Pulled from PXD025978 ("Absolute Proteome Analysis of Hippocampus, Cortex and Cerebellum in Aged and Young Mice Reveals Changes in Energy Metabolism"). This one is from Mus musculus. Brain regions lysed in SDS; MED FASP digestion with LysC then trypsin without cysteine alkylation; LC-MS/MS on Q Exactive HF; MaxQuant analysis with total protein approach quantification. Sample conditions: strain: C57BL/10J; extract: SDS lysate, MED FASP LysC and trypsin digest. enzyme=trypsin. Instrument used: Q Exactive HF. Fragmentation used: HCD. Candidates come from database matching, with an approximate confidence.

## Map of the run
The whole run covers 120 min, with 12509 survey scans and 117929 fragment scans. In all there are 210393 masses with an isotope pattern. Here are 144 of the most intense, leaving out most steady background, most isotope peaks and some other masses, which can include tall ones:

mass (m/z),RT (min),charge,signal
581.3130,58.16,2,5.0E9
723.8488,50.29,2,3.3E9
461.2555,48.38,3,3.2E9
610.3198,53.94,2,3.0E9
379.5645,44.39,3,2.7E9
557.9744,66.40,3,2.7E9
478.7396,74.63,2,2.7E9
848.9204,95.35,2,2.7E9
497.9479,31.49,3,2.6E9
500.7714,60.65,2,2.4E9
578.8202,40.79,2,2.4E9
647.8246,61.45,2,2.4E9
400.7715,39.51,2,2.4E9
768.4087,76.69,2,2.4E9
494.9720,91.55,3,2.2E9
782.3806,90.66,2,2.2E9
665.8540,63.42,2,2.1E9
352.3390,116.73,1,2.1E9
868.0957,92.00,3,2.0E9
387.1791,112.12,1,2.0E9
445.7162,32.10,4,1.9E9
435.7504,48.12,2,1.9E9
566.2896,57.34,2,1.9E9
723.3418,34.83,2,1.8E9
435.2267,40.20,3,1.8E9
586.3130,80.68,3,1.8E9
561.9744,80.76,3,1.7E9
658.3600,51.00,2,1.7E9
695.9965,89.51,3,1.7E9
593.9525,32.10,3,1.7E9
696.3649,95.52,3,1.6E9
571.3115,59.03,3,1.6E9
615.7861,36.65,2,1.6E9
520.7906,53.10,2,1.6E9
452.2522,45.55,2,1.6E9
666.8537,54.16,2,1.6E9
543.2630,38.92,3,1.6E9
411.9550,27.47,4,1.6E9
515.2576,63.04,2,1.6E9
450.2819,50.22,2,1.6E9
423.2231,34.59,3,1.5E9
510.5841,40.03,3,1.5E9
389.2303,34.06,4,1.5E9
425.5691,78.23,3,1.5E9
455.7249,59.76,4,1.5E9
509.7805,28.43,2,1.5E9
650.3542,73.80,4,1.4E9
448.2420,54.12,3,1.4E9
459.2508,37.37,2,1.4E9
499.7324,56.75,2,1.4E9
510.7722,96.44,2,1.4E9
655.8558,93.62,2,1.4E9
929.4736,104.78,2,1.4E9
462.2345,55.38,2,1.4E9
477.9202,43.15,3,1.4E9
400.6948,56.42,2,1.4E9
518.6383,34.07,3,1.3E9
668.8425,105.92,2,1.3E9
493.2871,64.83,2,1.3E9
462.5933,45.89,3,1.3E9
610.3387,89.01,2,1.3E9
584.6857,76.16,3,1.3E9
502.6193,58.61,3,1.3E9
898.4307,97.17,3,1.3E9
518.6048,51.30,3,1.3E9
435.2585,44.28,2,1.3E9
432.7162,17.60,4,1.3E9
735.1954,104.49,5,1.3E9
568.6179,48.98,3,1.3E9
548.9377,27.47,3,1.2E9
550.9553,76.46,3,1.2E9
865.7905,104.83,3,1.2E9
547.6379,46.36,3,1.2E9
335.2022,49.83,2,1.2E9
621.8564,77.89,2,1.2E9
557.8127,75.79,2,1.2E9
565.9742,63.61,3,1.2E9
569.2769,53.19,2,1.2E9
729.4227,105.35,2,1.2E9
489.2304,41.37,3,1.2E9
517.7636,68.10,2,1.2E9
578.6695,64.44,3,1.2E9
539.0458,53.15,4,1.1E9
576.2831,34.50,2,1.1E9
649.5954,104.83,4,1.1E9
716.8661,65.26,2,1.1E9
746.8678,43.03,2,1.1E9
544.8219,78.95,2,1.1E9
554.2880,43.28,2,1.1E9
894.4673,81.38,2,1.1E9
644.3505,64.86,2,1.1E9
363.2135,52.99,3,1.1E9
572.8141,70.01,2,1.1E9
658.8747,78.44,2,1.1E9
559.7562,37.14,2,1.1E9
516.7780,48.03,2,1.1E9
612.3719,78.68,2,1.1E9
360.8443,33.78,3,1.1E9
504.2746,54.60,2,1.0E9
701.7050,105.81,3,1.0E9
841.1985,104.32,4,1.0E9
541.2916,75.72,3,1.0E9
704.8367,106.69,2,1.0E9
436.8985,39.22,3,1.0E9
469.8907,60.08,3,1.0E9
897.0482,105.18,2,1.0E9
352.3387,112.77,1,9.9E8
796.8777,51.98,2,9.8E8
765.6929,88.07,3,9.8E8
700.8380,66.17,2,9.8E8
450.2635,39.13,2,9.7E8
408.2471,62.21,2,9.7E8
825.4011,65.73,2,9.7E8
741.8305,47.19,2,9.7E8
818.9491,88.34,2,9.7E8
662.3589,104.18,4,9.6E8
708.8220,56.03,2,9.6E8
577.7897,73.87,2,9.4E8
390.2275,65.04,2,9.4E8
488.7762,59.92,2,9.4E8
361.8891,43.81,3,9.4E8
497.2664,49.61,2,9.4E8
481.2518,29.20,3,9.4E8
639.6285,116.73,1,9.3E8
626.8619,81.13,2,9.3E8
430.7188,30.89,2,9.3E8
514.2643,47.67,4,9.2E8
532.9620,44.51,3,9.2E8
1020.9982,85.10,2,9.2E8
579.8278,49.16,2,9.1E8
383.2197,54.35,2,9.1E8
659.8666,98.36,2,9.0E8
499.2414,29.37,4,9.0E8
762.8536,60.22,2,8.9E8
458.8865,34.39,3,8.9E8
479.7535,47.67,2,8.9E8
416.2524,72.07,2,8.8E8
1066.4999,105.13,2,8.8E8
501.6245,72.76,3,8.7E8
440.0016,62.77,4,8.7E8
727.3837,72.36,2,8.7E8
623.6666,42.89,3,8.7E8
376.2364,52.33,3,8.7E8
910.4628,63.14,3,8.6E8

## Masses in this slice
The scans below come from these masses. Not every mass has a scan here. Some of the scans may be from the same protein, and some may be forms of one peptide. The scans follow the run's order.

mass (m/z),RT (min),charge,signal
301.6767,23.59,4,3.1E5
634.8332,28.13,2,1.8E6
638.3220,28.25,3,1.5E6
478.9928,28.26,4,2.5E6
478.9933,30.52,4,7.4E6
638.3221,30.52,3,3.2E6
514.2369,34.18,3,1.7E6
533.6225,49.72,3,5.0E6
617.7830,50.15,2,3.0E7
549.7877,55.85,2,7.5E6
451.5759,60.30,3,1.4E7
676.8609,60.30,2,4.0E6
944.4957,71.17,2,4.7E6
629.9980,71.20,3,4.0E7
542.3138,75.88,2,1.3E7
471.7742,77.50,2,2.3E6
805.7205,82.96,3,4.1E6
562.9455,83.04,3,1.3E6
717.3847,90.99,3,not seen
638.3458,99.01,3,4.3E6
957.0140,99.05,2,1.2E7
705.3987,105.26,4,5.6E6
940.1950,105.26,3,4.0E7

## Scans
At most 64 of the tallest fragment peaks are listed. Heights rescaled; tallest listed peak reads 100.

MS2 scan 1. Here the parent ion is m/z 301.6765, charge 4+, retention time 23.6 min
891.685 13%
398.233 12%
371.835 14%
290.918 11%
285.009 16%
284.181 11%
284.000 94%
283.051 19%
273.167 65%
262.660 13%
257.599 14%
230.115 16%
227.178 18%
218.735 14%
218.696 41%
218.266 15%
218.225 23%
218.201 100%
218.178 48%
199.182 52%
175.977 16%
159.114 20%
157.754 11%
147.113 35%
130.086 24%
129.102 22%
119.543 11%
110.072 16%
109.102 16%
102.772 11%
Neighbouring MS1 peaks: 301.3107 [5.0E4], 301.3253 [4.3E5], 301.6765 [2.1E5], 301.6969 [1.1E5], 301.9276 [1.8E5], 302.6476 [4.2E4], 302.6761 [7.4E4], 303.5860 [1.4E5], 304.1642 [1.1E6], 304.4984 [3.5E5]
Leading candidate: unidentified

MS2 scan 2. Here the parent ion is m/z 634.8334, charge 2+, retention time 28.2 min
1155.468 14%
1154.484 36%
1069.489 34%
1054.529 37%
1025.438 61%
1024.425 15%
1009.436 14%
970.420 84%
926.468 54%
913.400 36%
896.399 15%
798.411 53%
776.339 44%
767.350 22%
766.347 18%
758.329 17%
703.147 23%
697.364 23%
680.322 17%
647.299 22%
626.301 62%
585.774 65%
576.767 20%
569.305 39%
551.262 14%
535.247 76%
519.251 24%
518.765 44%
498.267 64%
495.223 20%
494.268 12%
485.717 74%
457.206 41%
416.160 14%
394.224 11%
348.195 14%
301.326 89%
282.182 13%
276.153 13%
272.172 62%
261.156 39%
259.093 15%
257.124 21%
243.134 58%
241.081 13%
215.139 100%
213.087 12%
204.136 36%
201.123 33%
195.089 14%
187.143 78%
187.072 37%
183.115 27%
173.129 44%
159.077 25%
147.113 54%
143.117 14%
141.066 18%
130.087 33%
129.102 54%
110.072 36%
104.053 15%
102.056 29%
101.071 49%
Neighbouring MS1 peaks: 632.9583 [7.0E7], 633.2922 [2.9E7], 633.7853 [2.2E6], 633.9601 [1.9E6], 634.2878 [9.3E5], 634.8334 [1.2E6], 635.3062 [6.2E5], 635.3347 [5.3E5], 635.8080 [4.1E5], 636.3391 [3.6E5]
Leading candidate: unknown

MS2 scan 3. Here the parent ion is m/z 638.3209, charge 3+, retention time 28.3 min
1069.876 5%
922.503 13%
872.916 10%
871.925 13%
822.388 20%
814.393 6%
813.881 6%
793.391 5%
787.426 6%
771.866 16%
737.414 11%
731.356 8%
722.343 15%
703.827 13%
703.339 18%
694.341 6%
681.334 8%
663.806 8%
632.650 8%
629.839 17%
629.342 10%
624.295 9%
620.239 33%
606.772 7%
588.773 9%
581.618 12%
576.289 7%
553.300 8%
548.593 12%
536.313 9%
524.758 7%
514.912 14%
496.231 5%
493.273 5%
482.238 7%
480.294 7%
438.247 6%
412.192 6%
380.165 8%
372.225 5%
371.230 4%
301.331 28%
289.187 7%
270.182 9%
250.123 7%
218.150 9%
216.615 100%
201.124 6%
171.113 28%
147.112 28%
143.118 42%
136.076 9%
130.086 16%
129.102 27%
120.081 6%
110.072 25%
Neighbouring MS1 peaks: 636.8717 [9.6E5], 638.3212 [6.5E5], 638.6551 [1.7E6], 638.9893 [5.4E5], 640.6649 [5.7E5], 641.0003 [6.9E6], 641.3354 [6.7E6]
Leading candidate: AVVTHSSGN(deam)HGQALTYAAK
Chance of being right: 85%
Close rivals: other, 15%
From: Serine racemase (Srr, Q9QZX7)
Labelled peaks:
y1	147.112
y2	218.150
y3	289.187
y5	553.300
y7	737.414
y9	922.503
y14^2	703.339
y15^2	771.866
y16^2	822.388
y16^3	548.593
y17^2	871.925
y17^3	581.618
b2	171.113
b3	270.182
b4	371.230
b10^2	496.231
b12^2	588.773
b13^2	624.295
b15^2	731.356
y1-H2O	129.102
y1-NH3	130.086
y2-NH3	201.124
y14-H2O^2	694.341
y16-NH3^2	813.881
b15-H2O^2	722.343
a2	143.118
precursor-NH3^3	632.650
imm. H	110.072
imm. Y	136.076

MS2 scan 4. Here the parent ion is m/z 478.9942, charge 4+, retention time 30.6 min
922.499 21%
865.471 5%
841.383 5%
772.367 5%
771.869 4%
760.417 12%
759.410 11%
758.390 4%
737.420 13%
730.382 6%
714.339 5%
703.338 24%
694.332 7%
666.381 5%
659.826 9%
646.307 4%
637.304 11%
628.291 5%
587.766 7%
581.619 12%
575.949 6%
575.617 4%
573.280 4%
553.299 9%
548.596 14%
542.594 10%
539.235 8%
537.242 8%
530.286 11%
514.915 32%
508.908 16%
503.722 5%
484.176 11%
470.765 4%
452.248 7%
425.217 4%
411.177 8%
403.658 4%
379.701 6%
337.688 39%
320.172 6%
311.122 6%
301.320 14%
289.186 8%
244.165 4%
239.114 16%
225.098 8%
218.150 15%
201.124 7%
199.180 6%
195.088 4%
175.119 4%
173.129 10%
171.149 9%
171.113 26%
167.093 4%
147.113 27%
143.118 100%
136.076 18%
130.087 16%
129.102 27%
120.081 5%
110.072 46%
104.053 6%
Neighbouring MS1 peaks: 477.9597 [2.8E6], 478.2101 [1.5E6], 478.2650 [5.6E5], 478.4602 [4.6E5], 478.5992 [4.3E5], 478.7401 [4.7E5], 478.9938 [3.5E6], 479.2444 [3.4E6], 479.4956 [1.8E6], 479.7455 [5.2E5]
The same neutral mass as scan 3, in a different charge state, but 2 min later. Shared peaks include scan 3's y3, y5, y7, y9, y14^2, y15^2, y16^3 and y17^3.
Leading candidate: AVVTHSSGN(deam)HGQALTYAAK
Chance of being right: 90%
From: Serine racemase (Srr, Q9QZX7)
Labelled peaks:
y1	147.113
y2	218.150
y3	289.186
y4	452.248
y5	553.299
y6	666.381
y7	737.420
y8	865.471
y9	922.499
y10^2	530.286
y13^2	659.826
y14^2	703.338
y15^2	771.869
y15^3	514.915
y16^3	548.596
y17^3	581.619
b2	171.113
y1-H2O	129.102
y1-NH3	130.087
y2-NH3	201.124
y14-H2O^2	694.332
a2	143.118
int(HG-CO)	167.093
int(HG)	195.088
int(HS)	225.098
int(TH)	239.114
int(VTHS)	425.217
imm. H	110.072
imm. Y	136.076
y15^2 M+1	772.367

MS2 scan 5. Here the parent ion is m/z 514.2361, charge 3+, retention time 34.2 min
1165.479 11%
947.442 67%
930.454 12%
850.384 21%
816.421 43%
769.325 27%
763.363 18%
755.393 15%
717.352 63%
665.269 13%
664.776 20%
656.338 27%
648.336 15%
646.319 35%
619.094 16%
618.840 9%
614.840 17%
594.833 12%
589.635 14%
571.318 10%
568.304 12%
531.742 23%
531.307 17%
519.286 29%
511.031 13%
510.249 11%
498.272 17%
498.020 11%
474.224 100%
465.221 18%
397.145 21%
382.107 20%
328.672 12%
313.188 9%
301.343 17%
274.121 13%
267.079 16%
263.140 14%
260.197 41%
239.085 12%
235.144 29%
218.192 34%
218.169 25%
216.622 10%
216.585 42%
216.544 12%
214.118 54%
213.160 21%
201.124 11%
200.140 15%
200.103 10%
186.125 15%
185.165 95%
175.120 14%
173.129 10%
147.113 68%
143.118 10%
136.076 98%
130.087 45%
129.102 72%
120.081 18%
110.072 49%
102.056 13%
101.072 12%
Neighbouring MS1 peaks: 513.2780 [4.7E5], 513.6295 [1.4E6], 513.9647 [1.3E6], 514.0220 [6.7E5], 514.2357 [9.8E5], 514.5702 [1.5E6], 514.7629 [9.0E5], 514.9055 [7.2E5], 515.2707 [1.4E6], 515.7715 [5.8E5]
Leading candidate: IVYCDPSDESREK
Chance of being right: 99%
From: Serine racemase (Srr, Q9QZX7)
Labelled peaks:
y1	147.113
y4	519.286
y5	648.336
y6	763.363
y7	850.384
y8	947.442
y8^2	474.224
y9^2	531.742
y10	1165.479
y11^2	664.776
b2	213.160
y1-H2O	129.102
y1-NH3	130.087
y8-H2O^2	465.221
a2	185.165
int(YCD)	382.107
imm. E	102.056
imm. Y	136.076

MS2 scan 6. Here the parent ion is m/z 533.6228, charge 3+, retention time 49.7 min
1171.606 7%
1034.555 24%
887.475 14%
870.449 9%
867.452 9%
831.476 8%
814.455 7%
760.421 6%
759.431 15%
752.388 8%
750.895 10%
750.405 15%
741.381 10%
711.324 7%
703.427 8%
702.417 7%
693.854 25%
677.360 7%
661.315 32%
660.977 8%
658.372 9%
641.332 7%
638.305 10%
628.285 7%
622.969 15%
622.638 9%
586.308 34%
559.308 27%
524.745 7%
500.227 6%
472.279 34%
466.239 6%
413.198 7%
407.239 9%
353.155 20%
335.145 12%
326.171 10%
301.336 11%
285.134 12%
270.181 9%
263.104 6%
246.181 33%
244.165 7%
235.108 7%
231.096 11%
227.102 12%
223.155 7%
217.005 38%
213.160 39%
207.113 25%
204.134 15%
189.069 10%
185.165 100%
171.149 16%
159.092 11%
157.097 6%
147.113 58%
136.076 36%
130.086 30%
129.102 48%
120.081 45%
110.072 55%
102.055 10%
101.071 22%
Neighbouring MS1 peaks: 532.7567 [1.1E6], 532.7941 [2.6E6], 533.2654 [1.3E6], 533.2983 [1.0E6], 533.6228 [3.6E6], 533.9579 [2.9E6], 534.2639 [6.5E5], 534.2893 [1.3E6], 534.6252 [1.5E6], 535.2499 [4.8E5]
Leading candidate: VLSQHFQTVSPEVK
Chance of being right: 99%
From: Serine racemase (Srr, Q9QZX7)
Labelled peaks:
y1	147.113
y2	246.181
y4	472.279
y5	559.308
y6	658.372
y7	759.431
y8	887.475
y9	1034.555
y10	1171.606
y10^2	586.308
y12^2	693.854
y13^2	750.405
b2	213.160
y1-H2O	129.102
y1-NH3	130.086
y8-NH3	870.449
y11-H2O^2	641.332
y13-H2O^2	741.381
a2	185.165
int(PE)	227.102
int(HF)	285.134
int(PEV)	326.171
int(SQH-H2O)	335.145
int(SQH)	353.155
int(LSQH)	466.239
int(SQHF)	500.227
imm. Q	101.071
imm. E	102.055
imm. H	110.072
imm. F	120.081

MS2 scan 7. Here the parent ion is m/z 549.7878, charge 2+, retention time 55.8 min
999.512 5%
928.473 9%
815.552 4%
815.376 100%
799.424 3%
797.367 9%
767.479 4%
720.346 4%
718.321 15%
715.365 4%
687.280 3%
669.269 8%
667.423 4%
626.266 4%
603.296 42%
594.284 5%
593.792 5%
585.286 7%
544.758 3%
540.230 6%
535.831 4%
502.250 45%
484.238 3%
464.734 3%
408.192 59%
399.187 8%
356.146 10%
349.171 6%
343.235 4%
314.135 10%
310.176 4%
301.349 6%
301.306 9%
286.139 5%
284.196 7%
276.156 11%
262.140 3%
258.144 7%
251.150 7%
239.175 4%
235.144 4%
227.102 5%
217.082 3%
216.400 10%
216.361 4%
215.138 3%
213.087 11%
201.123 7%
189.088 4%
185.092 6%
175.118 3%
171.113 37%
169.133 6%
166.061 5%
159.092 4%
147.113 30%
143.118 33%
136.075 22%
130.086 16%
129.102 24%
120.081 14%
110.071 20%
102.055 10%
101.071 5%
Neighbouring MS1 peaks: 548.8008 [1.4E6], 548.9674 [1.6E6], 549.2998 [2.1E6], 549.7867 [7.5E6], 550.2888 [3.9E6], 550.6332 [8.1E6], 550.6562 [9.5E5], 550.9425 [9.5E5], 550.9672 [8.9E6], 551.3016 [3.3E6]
Leading candidate: GLIPDTPEEK
Chance of being right: 99%
From: Serine racemase (Srr, Q9QZX7)
Labelled peaks:
y1	147.113
y2	276.156
y4	502.250
y5	603.296
y6	718.321
y7	815.376
y7^2	408.192
y8^2	464.734
b2	171.113
b3	284.196
y1-H2O	129.102
y1-NH3	130.086
y2-H2O	258.144
y4-H2O	484.238
y5-H2O	585.286
y7-H2O	797.367
y7-H2O^2	399.187
a2	143.118
int(PD-CO)	185.092
int(DT-CO)	189.088
int(PD)	213.087
int(DT)	217.082
int(PE)	227.102
int(PDT)	314.135
int(PEE)	356.146
int(PDTPE)	540.230
int(PDTPEE)	669.269
imm. E	102.055

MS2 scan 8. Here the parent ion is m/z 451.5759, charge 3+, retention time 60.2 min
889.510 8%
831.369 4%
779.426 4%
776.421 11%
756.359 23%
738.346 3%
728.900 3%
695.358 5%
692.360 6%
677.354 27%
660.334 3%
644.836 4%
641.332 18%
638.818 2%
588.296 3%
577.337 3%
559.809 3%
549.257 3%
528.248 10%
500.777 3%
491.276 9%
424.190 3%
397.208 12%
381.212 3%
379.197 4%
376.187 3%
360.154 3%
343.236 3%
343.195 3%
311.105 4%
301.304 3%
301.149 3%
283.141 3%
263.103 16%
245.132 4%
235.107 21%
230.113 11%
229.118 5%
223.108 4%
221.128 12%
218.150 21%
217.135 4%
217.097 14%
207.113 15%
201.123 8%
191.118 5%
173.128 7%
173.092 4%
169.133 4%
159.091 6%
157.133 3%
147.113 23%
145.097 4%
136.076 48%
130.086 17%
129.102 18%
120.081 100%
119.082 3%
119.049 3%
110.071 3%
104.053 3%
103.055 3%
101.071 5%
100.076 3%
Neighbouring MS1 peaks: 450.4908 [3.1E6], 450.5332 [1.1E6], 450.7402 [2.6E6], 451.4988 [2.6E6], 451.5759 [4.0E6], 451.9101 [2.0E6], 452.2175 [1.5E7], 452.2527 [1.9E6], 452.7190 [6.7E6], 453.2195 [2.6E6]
Leading candidate: YATQLVWGRMK
Chance of being right: 99%
From: Serine racemase (Srr, Q9QZX7)
Labelled peaks:
y1	147.113
y4	491.276
y5	677.354
y6	776.421
y7	889.510
y9^2	559.809
b2	235.107
y1-H2O	129.102
y1-NH3	130.086
y5-NH3	660.334
y8-NH3^2	500.777
b2-H2O	217.097
a2	207.113
int(ATQ-H2O)	283.141
int(ATQ)	301.149
int(TQL)	343.195
imm. Q	101.071
imm. M	104.053
imm. Y	136.076
imm. W	159.091

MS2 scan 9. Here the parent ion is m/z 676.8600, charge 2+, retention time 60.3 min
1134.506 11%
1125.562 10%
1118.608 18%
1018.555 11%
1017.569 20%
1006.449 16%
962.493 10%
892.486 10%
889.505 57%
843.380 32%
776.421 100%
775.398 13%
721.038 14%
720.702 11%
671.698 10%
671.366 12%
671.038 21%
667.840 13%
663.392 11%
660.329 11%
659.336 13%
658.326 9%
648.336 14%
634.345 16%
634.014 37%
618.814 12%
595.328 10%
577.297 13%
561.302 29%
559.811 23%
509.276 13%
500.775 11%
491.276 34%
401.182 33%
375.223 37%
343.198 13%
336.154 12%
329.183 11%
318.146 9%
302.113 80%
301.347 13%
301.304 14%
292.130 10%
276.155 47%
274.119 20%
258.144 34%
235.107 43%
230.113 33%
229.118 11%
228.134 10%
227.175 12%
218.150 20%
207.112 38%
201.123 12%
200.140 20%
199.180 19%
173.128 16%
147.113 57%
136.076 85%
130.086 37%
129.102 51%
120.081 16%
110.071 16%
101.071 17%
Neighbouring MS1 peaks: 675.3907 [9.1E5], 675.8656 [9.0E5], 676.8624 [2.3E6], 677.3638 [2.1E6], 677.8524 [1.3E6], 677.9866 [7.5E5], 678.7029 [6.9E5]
Same neutral mass as scan 8, at another charge and at about the same time. Shared peaks include scan 8's b2, y1, y4, y6, y7 and y9^2.
Leading candidate: YATQLVWGRMK
Chance of being right: 99%
From: Serine racemase (Srr, Q9QZX7)
Labelled peaks:
y1	147.113
y4	491.276
y6	776.421
y7	889.505
y8	1017.569
y9	1118.608
y9^2	559.811
y10^2	595.328
b2	235.107
b3	336.154
b5	577.297
y1-H2O	129.102
y1-NH3	130.086
y5-NH3	660.329
y8-NH3^2	500.775
b3-H2O	318.146
b6-NH3	659.336
a2	207.112
int(TQL)	343.198
imm. Q	101.071
imm. Y	136.076

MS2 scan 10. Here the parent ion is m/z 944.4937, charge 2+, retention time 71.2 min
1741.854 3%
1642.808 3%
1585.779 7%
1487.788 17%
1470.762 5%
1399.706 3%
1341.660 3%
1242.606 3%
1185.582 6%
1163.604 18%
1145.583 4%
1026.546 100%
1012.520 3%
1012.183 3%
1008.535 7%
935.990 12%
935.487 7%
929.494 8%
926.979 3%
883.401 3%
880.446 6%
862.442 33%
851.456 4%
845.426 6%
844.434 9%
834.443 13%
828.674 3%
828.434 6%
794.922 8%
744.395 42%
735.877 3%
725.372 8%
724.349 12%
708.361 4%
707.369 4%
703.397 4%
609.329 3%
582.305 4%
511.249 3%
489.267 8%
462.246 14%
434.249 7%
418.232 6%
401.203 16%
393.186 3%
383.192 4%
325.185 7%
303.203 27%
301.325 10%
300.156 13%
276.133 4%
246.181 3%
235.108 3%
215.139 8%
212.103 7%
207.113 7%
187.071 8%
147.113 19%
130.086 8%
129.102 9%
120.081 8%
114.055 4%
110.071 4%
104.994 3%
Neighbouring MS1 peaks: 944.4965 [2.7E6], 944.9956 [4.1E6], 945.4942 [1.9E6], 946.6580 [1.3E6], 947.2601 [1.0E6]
Leading candidate: GELTPNLHPPETIADGVK
Chance of being right: 99%
From: Serine racemase (Srr, Q9QZX7)
Labelled peaks:
y1	147.113
y2	246.181
y3	303.203
y4	418.232
y5	489.267
y7	703.397
y9	929.494
y10	1026.546
y11	1163.604
y11^2	582.305
y14	1487.788
y14^2	744.395
y15^2	794.922
y16^2	851.456
b2	187.071
b3	300.156
b4	401.203
b7	725.372
b8	862.442
b11	1185.582
b13	1399.706
b14	1470.762
b14^2	735.877
b15	1585.779
b16	1642.808
b17	1741.854
y1-H2O	129.102
y1-NH3	130.086
y10-H2O	1008.535
y11-H2O	1145.583
b4-H2O	383.192
b7-H2O	707.369
b7-NH3	708.361
b8-H2O	844.434
b8-NH3	845.426
a8	834.443
precursor-H2O^2	935.487
precursor-NH3^2	935.990
int(PN)	212.103
int(LT)	215.139
int(PNL)	325.185
int(PNLH)	462.246
imm. H	110.071

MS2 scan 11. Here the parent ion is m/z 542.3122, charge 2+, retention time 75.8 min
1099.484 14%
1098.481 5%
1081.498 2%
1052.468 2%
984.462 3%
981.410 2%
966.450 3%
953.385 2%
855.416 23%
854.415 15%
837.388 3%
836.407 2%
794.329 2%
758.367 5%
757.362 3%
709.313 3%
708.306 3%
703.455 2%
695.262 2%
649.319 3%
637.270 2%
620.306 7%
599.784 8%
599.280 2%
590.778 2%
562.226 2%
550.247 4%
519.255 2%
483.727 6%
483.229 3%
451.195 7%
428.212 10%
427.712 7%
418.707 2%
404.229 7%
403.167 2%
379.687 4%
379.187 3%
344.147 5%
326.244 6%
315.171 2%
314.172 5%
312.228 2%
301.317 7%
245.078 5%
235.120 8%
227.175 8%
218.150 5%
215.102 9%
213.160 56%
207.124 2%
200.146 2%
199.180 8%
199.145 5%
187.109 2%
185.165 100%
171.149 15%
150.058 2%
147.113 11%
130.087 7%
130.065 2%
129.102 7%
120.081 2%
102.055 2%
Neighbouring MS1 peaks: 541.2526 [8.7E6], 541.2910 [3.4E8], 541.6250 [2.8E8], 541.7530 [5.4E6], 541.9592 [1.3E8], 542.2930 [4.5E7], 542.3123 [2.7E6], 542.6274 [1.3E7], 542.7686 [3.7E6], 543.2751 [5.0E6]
Leading candidate: unknown
A peptide near this m/z would explain some peaks: VLLVVDEPHTDWAK (3+), giving y1 147.113, b2 213.160, y2 218.150, b3 326.244, y3 404.229, y4 519.255, y5 620.306, y6 757.362, y7 854.415, y9 1098.481

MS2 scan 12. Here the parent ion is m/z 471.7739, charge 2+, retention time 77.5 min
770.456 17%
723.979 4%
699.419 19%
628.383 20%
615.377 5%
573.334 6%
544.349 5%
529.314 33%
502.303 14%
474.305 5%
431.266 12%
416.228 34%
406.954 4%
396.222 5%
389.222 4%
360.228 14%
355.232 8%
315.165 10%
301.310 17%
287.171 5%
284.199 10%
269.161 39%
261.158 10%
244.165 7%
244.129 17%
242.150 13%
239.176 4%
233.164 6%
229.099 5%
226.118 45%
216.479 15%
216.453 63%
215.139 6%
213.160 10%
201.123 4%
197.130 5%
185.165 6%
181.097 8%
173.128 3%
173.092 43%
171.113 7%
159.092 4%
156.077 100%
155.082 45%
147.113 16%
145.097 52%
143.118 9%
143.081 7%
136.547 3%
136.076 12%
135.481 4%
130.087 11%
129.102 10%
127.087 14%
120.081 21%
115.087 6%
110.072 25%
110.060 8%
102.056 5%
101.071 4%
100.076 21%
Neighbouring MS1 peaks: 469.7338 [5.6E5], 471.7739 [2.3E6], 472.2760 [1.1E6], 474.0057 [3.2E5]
Leading candidate: ATAAVIFLH
Chance of being right: 99%
From: Acyl-protein thioesterase 1 (Lypla1, P97823)
Labelled peaks:
y1	156.077
y2	269.161
y3	416.228
y4	529.314
y5	628.383
y6	699.419
y7	770.456
b2	173.092
b3	244.129
b4	315.165
b2-H2O	155.082
b3-H2O	226.118
b5-H2O	396.222
a2	145.097
a4	287.171
int(AA-CO)	115.087
int(AA)	143.081
int(AV-CO)	143.118
int(AV)	171.113
int(VI-CO)	185.165
int(VI)	213.160
int(IF-CO)	233.164
int(AAV)	242.150
int(IF)	261.158
int(AVI)	284.199
int(AAVI)	355.232
int(VIF)	360.228
int(AVIF)	431.266
imm. H	110.072
imm. F	120.081

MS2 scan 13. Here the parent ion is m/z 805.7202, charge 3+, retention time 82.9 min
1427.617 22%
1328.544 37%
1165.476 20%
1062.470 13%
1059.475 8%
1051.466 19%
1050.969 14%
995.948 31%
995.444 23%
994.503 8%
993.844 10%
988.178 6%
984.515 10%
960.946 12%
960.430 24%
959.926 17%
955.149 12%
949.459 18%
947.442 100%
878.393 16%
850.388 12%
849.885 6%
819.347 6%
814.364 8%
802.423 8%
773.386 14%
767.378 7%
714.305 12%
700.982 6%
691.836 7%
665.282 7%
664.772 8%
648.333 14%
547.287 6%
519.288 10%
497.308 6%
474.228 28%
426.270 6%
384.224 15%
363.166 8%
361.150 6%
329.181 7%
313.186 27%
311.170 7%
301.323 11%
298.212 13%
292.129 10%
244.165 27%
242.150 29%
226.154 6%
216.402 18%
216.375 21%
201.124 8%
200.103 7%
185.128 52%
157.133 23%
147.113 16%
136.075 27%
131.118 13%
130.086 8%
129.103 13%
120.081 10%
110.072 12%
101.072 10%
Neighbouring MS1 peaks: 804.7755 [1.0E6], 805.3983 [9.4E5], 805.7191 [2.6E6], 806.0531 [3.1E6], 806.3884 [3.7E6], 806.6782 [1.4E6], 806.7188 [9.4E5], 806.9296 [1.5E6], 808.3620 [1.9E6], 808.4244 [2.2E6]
Compared with scan 5, this peptide measures about 874.45 Da heavier. Shared peaks include that scan's y1, y4, y5, y7, y8, y8^2, y10 and y11^2.
Leading candidate: LAIQAYGASIVYCDPSDESREK
Chance of being right: 99%
From: Serine racemase (Srr, Q9QZX7)
Labelled peaks:
y1	147.113
y4	519.288
y5	648.333
y7	850.388
y8	947.442
y8^2	474.228
y9	1062.470
y10	1165.476
y11	1328.544
y11^2	664.772
y12	1427.617
y12^2	714.305
y14^2	814.364
y15^2	849.885
y16^2	878.393
y17^2	959.926
y18^2	995.444
y19^2	1059.475
b2	185.128
b3	298.212
b4	426.270
b5	497.308
y1-H2O	129.103
y1-NH3	130.086
y19-NH3^2	1050.969
a2	157.133
int(QA)	200.103
int(SI)	201.124
int(IQ)	242.150
int(AYG)	292.129
int(AIQ)	313.186
int(GASI)	329.181
int(QAY)	363.166
int(AIQA)	384.224
imm. Q	101.072
imm. Y	136.075
y17^2 M+1	960.430
y18^2 M+1	995.948
y19-NH3^2 M+1	1051.466

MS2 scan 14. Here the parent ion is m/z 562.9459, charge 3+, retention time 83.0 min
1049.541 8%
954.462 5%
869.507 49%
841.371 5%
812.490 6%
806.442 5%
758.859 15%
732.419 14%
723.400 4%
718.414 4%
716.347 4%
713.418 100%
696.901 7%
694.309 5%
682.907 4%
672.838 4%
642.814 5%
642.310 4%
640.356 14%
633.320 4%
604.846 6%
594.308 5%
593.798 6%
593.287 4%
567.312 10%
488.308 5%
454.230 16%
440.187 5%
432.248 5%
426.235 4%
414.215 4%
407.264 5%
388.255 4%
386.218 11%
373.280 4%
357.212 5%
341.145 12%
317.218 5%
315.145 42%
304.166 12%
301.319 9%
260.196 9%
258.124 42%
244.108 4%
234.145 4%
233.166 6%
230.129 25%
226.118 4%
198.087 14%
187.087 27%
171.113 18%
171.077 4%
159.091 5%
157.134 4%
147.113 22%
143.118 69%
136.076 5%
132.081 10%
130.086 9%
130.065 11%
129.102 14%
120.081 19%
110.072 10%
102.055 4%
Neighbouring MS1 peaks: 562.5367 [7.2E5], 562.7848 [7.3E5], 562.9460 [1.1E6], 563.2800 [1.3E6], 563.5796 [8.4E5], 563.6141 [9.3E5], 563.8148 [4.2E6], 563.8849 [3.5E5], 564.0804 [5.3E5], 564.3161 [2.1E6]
Leading candidate: GLGDTGHGWAEAFAGIK
Chance of being right: 99%
From: Acyl-protein thioesterase 1 (Lypla1, P97823)
Labelled peaks:
y1	147.113
y2	260.196
y3	317.218
y4	388.255
y8	806.442
y10	1049.541
y11^2	593.798
y13^2	672.838
y15^2	758.859
b2	171.113
y1-H2O	129.102
y1-NH3	130.086
a2	143.118
int(GWA)	315.145
imm. E	102.055
imm. H	110.072
imm. F	120.081
imm. W	159.091

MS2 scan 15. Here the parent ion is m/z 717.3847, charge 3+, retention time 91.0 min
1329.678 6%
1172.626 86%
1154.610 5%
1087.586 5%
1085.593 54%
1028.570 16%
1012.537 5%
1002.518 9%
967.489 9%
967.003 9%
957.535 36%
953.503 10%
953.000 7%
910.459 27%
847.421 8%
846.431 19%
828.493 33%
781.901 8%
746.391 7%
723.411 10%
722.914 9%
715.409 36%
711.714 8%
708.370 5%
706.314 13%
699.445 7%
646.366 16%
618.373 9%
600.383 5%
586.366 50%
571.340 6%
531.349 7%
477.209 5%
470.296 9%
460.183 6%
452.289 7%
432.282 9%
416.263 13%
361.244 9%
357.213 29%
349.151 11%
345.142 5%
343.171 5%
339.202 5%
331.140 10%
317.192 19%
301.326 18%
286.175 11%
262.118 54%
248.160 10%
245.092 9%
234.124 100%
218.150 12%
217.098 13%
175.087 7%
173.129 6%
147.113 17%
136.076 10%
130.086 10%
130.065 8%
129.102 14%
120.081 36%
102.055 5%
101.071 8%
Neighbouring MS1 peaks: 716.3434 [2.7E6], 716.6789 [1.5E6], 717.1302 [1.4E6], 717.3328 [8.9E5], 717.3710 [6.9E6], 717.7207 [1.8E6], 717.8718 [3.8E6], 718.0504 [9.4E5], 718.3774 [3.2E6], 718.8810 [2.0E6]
Leading candidate: RADTFDLQRIGFAAEQLAK
Chance of being right: 90%
From: Dolichyl-diphosphooligosaccharide--protein glycosyltransferase subunit TUSC3 (Tusc3, Q8BTV1)
Labelled peaks:
y1	147.113
y2	218.150
y13^2	722.914
b3	343.171
b6	706.314
b13^2	746.391
b14^2	781.901
b15^2	846.431
b16^2	910.459
b17^2	967.003
b18^2	1002.518
y1-H2O	129.102
y1-NH3	130.086
y17-H2O^2	953.000
y17-NH3^2	953.503
b6-NH3^2	345.142
precursor-NH3^3	711.714
imm. Q	101.071
imm. E	102.055
imm. F	120.081
y13^2 M+1	723.411

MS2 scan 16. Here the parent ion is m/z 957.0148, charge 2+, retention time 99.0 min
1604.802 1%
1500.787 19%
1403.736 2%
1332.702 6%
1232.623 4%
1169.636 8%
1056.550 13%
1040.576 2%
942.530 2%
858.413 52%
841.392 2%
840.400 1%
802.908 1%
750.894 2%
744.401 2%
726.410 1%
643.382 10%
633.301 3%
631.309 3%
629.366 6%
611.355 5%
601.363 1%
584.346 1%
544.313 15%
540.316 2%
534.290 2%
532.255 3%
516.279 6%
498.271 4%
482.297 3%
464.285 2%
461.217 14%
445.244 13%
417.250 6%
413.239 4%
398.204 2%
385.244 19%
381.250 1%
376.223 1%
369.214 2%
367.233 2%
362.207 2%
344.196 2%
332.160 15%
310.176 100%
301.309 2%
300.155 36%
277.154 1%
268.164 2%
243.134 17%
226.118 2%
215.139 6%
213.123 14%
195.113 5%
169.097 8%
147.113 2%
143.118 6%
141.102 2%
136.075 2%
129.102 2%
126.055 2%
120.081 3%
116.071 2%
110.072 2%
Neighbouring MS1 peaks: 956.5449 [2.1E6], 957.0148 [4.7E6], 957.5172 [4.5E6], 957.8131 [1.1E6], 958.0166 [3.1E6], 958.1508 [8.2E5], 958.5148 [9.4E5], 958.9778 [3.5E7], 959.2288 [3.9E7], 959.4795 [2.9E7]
Leading candidate: LEGIPAYIVVPQTAPNCK
Chance of being right: 99%
From: Serine racemase (Srr, Q9QZX7)
Labelled peaks:
y1	147.113
y4	461.217
y5	532.255
y6	633.301
y8	858.413
y10	1056.550
y11	1169.636
y12	1332.702
y13	1403.736
y14	1500.787
y14^2	750.894
b2	243.134
b3	300.155
b4	413.239
y1-H2O	129.102
y8-H2O	840.400
y8-NH3	841.392
a2	215.139
a4	385.244
int(GIP)	268.164
int(PAY)	332.160
int(YIV)	376.223
int(PQTA)	398.204
int(IPAY)	445.244
int(PAYIV)	544.313
int(PAYIVV)	643.382
imm. Y	136.075

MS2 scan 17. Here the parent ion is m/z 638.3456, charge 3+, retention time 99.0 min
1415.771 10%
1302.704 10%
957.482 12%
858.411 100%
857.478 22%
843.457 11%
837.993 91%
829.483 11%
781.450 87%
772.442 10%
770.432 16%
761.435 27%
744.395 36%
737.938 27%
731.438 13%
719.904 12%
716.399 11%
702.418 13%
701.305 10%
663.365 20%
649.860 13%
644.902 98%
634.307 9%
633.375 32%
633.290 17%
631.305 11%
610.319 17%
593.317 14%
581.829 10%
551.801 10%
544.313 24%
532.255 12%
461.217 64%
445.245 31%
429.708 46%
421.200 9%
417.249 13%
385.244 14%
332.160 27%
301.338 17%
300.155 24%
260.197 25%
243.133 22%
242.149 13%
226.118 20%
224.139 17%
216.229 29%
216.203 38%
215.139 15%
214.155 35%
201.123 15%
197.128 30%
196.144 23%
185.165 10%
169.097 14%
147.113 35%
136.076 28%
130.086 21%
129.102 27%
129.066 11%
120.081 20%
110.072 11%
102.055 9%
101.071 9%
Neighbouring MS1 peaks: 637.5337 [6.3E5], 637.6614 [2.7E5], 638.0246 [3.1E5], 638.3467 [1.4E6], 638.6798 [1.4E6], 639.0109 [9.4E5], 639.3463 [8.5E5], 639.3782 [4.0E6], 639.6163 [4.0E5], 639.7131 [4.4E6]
Same neutral mass as scan 16, in a different charge state and at about the same time. Recurring here: that scan's b2, b3, y1, y4, y5 and y8.
Leading candidate: LEGIPAYIVVPQTAPNCK
Chance of being right: 99%
From: Serine racemase (Srr, Q9QZX7)
Labelled peaks:
y1	147.113
y4	461.217
y5	532.255
y8	858.411
y8^2	429.708
y9	957.482
b2	243.133
b3	300.155
b7	744.395
b8	857.478
y1-H2O	129.102
y1-NH3	130.086
y8-NH3^2	421.200
a2	215.139
a7	716.399
a8	829.483
int(PAY)	332.160
int(IPAY)	445.245
int(PAYIV)	544.313
imm. Q	101.071
imm. E	102.055
imm. Y	136.076

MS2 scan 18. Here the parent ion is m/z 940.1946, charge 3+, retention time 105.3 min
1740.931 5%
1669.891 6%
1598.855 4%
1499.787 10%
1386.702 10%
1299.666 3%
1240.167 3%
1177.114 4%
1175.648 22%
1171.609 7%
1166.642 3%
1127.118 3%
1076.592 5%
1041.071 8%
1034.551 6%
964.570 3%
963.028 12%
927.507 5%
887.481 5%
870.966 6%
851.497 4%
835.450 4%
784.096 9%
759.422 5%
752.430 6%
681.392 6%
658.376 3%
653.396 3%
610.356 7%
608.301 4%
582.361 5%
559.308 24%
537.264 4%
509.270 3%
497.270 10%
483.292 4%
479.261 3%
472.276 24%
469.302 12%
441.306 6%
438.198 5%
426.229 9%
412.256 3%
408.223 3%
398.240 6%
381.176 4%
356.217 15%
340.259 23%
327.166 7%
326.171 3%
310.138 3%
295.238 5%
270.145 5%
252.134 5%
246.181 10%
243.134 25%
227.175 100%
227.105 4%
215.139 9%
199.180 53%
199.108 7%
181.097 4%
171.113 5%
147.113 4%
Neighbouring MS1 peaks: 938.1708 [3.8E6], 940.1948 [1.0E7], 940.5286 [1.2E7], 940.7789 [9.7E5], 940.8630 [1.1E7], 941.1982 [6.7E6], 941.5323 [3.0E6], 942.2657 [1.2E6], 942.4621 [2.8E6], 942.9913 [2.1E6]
Against scan 6, the neutral mass is about 1219.72 Da heavier. The peaks in common include that scan's y2, y4, y5, y6, y7, y8, y9 and y10.
Leading candidate: LLIEPTAGVALAAVLSQHFQTVSPEVK
Chance of being right: 99%
From: Serine racemase (Srr, Q9QZX7)
Labelled peaks:
y1	147.113
y2	246.181
y4	472.276
y5	559.308
y6	658.376
y7	759.422
y8	887.481
y9	1034.551
y10	1171.609
y11	1299.666
y12	1386.702
y13	1499.787
y14	1598.855
y15	1669.891
y15^2	835.450
y16	1740.931
y16^2	870.966
y17^2	927.507
y18^2	963.028
y20^2	1041.071
y21^2	1076.592
y22^2	1127.118
y23^2	1175.648
y24^2	1240.167
b2	227.175
b3	340.259
b4	469.302
y9-NH3^2	509.270
y23-H2O^2	1166.642
a2	199.180
a4	441.306
int(VA)	171.113
int(PT-H2O)	181.097
int(PT)	199.108
int(IE-CO)	215.139
int(EP)	227.105
int(IE)	243.134
int(PTA-H2O)	252.134
int(PTA)	270.145
int(PEV)	326.171
int(PTAG)	327.166
int(LIE)	356.217
int(PTAGVA)	497.270

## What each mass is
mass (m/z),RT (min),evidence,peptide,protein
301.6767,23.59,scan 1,unlabelled,-
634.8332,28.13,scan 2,unlabelled,-
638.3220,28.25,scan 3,AVVTHSSGN(deam)HGQALTYAAK,Srr
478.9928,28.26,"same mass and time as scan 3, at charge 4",AVVTHSSGN(deam)HGQALTYAAK,Srr
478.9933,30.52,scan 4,AVVTHSSGN(deam)HGQALTYAAK,Srr
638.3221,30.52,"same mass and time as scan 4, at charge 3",AVVTHSSGN(deam)HGQALTYAAK,Srr
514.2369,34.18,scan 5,IVYCDPSDESREK,Srr
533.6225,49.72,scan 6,VLSQHFQTVSPEVK,Srr
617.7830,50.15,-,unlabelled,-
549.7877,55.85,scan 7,GLIPDTPEEK,Srr
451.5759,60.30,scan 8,YATQLVWGRMK,Srr
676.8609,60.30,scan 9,YATQLVWGRMK,Srr
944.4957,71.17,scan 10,GELTPNLHPPETIADGVK,Srr
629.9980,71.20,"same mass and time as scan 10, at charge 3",GELTPNLHPPETIADGVK,Srr
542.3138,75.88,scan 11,unlabelled,-
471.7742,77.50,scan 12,ATAAVIFLH,Lypla1
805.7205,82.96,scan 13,LAIQAYGASIVYCDPSDESREK,Srr
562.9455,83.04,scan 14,GLGDTGHGWAEAFAGIK,Lypla1
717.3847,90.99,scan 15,RADTFDLQRIGFAAEQLAK,Tusc3
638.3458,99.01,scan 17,LEGIPAYIVVPQTAPNCK,Srr
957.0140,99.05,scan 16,LEGIPAYIVVPQTAPNCK,Srr
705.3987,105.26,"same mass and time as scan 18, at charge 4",LLIEPTAGVALAAVLSQHFQTVSPEVK,Srr
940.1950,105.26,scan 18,LLIEPTAGVALAAVLSQHFQTVSPEVK,Srr

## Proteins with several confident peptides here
- Scans 3, 4, 5, 6, 7, 8, 9, 10, 13, 16, 17 and 18: 9 peptides of Serine racemase (Srr, Q9QZX7). These scans cover residues 66-75, 78-114, 116-137, 224-241 and 269-306 of its 339 residues.
- Scans 12 and 14: 2 peptides of Acyl-protein thioesterase 1 (Lypla1, P97823). These scans cover residues 20-45 of its 230 residues.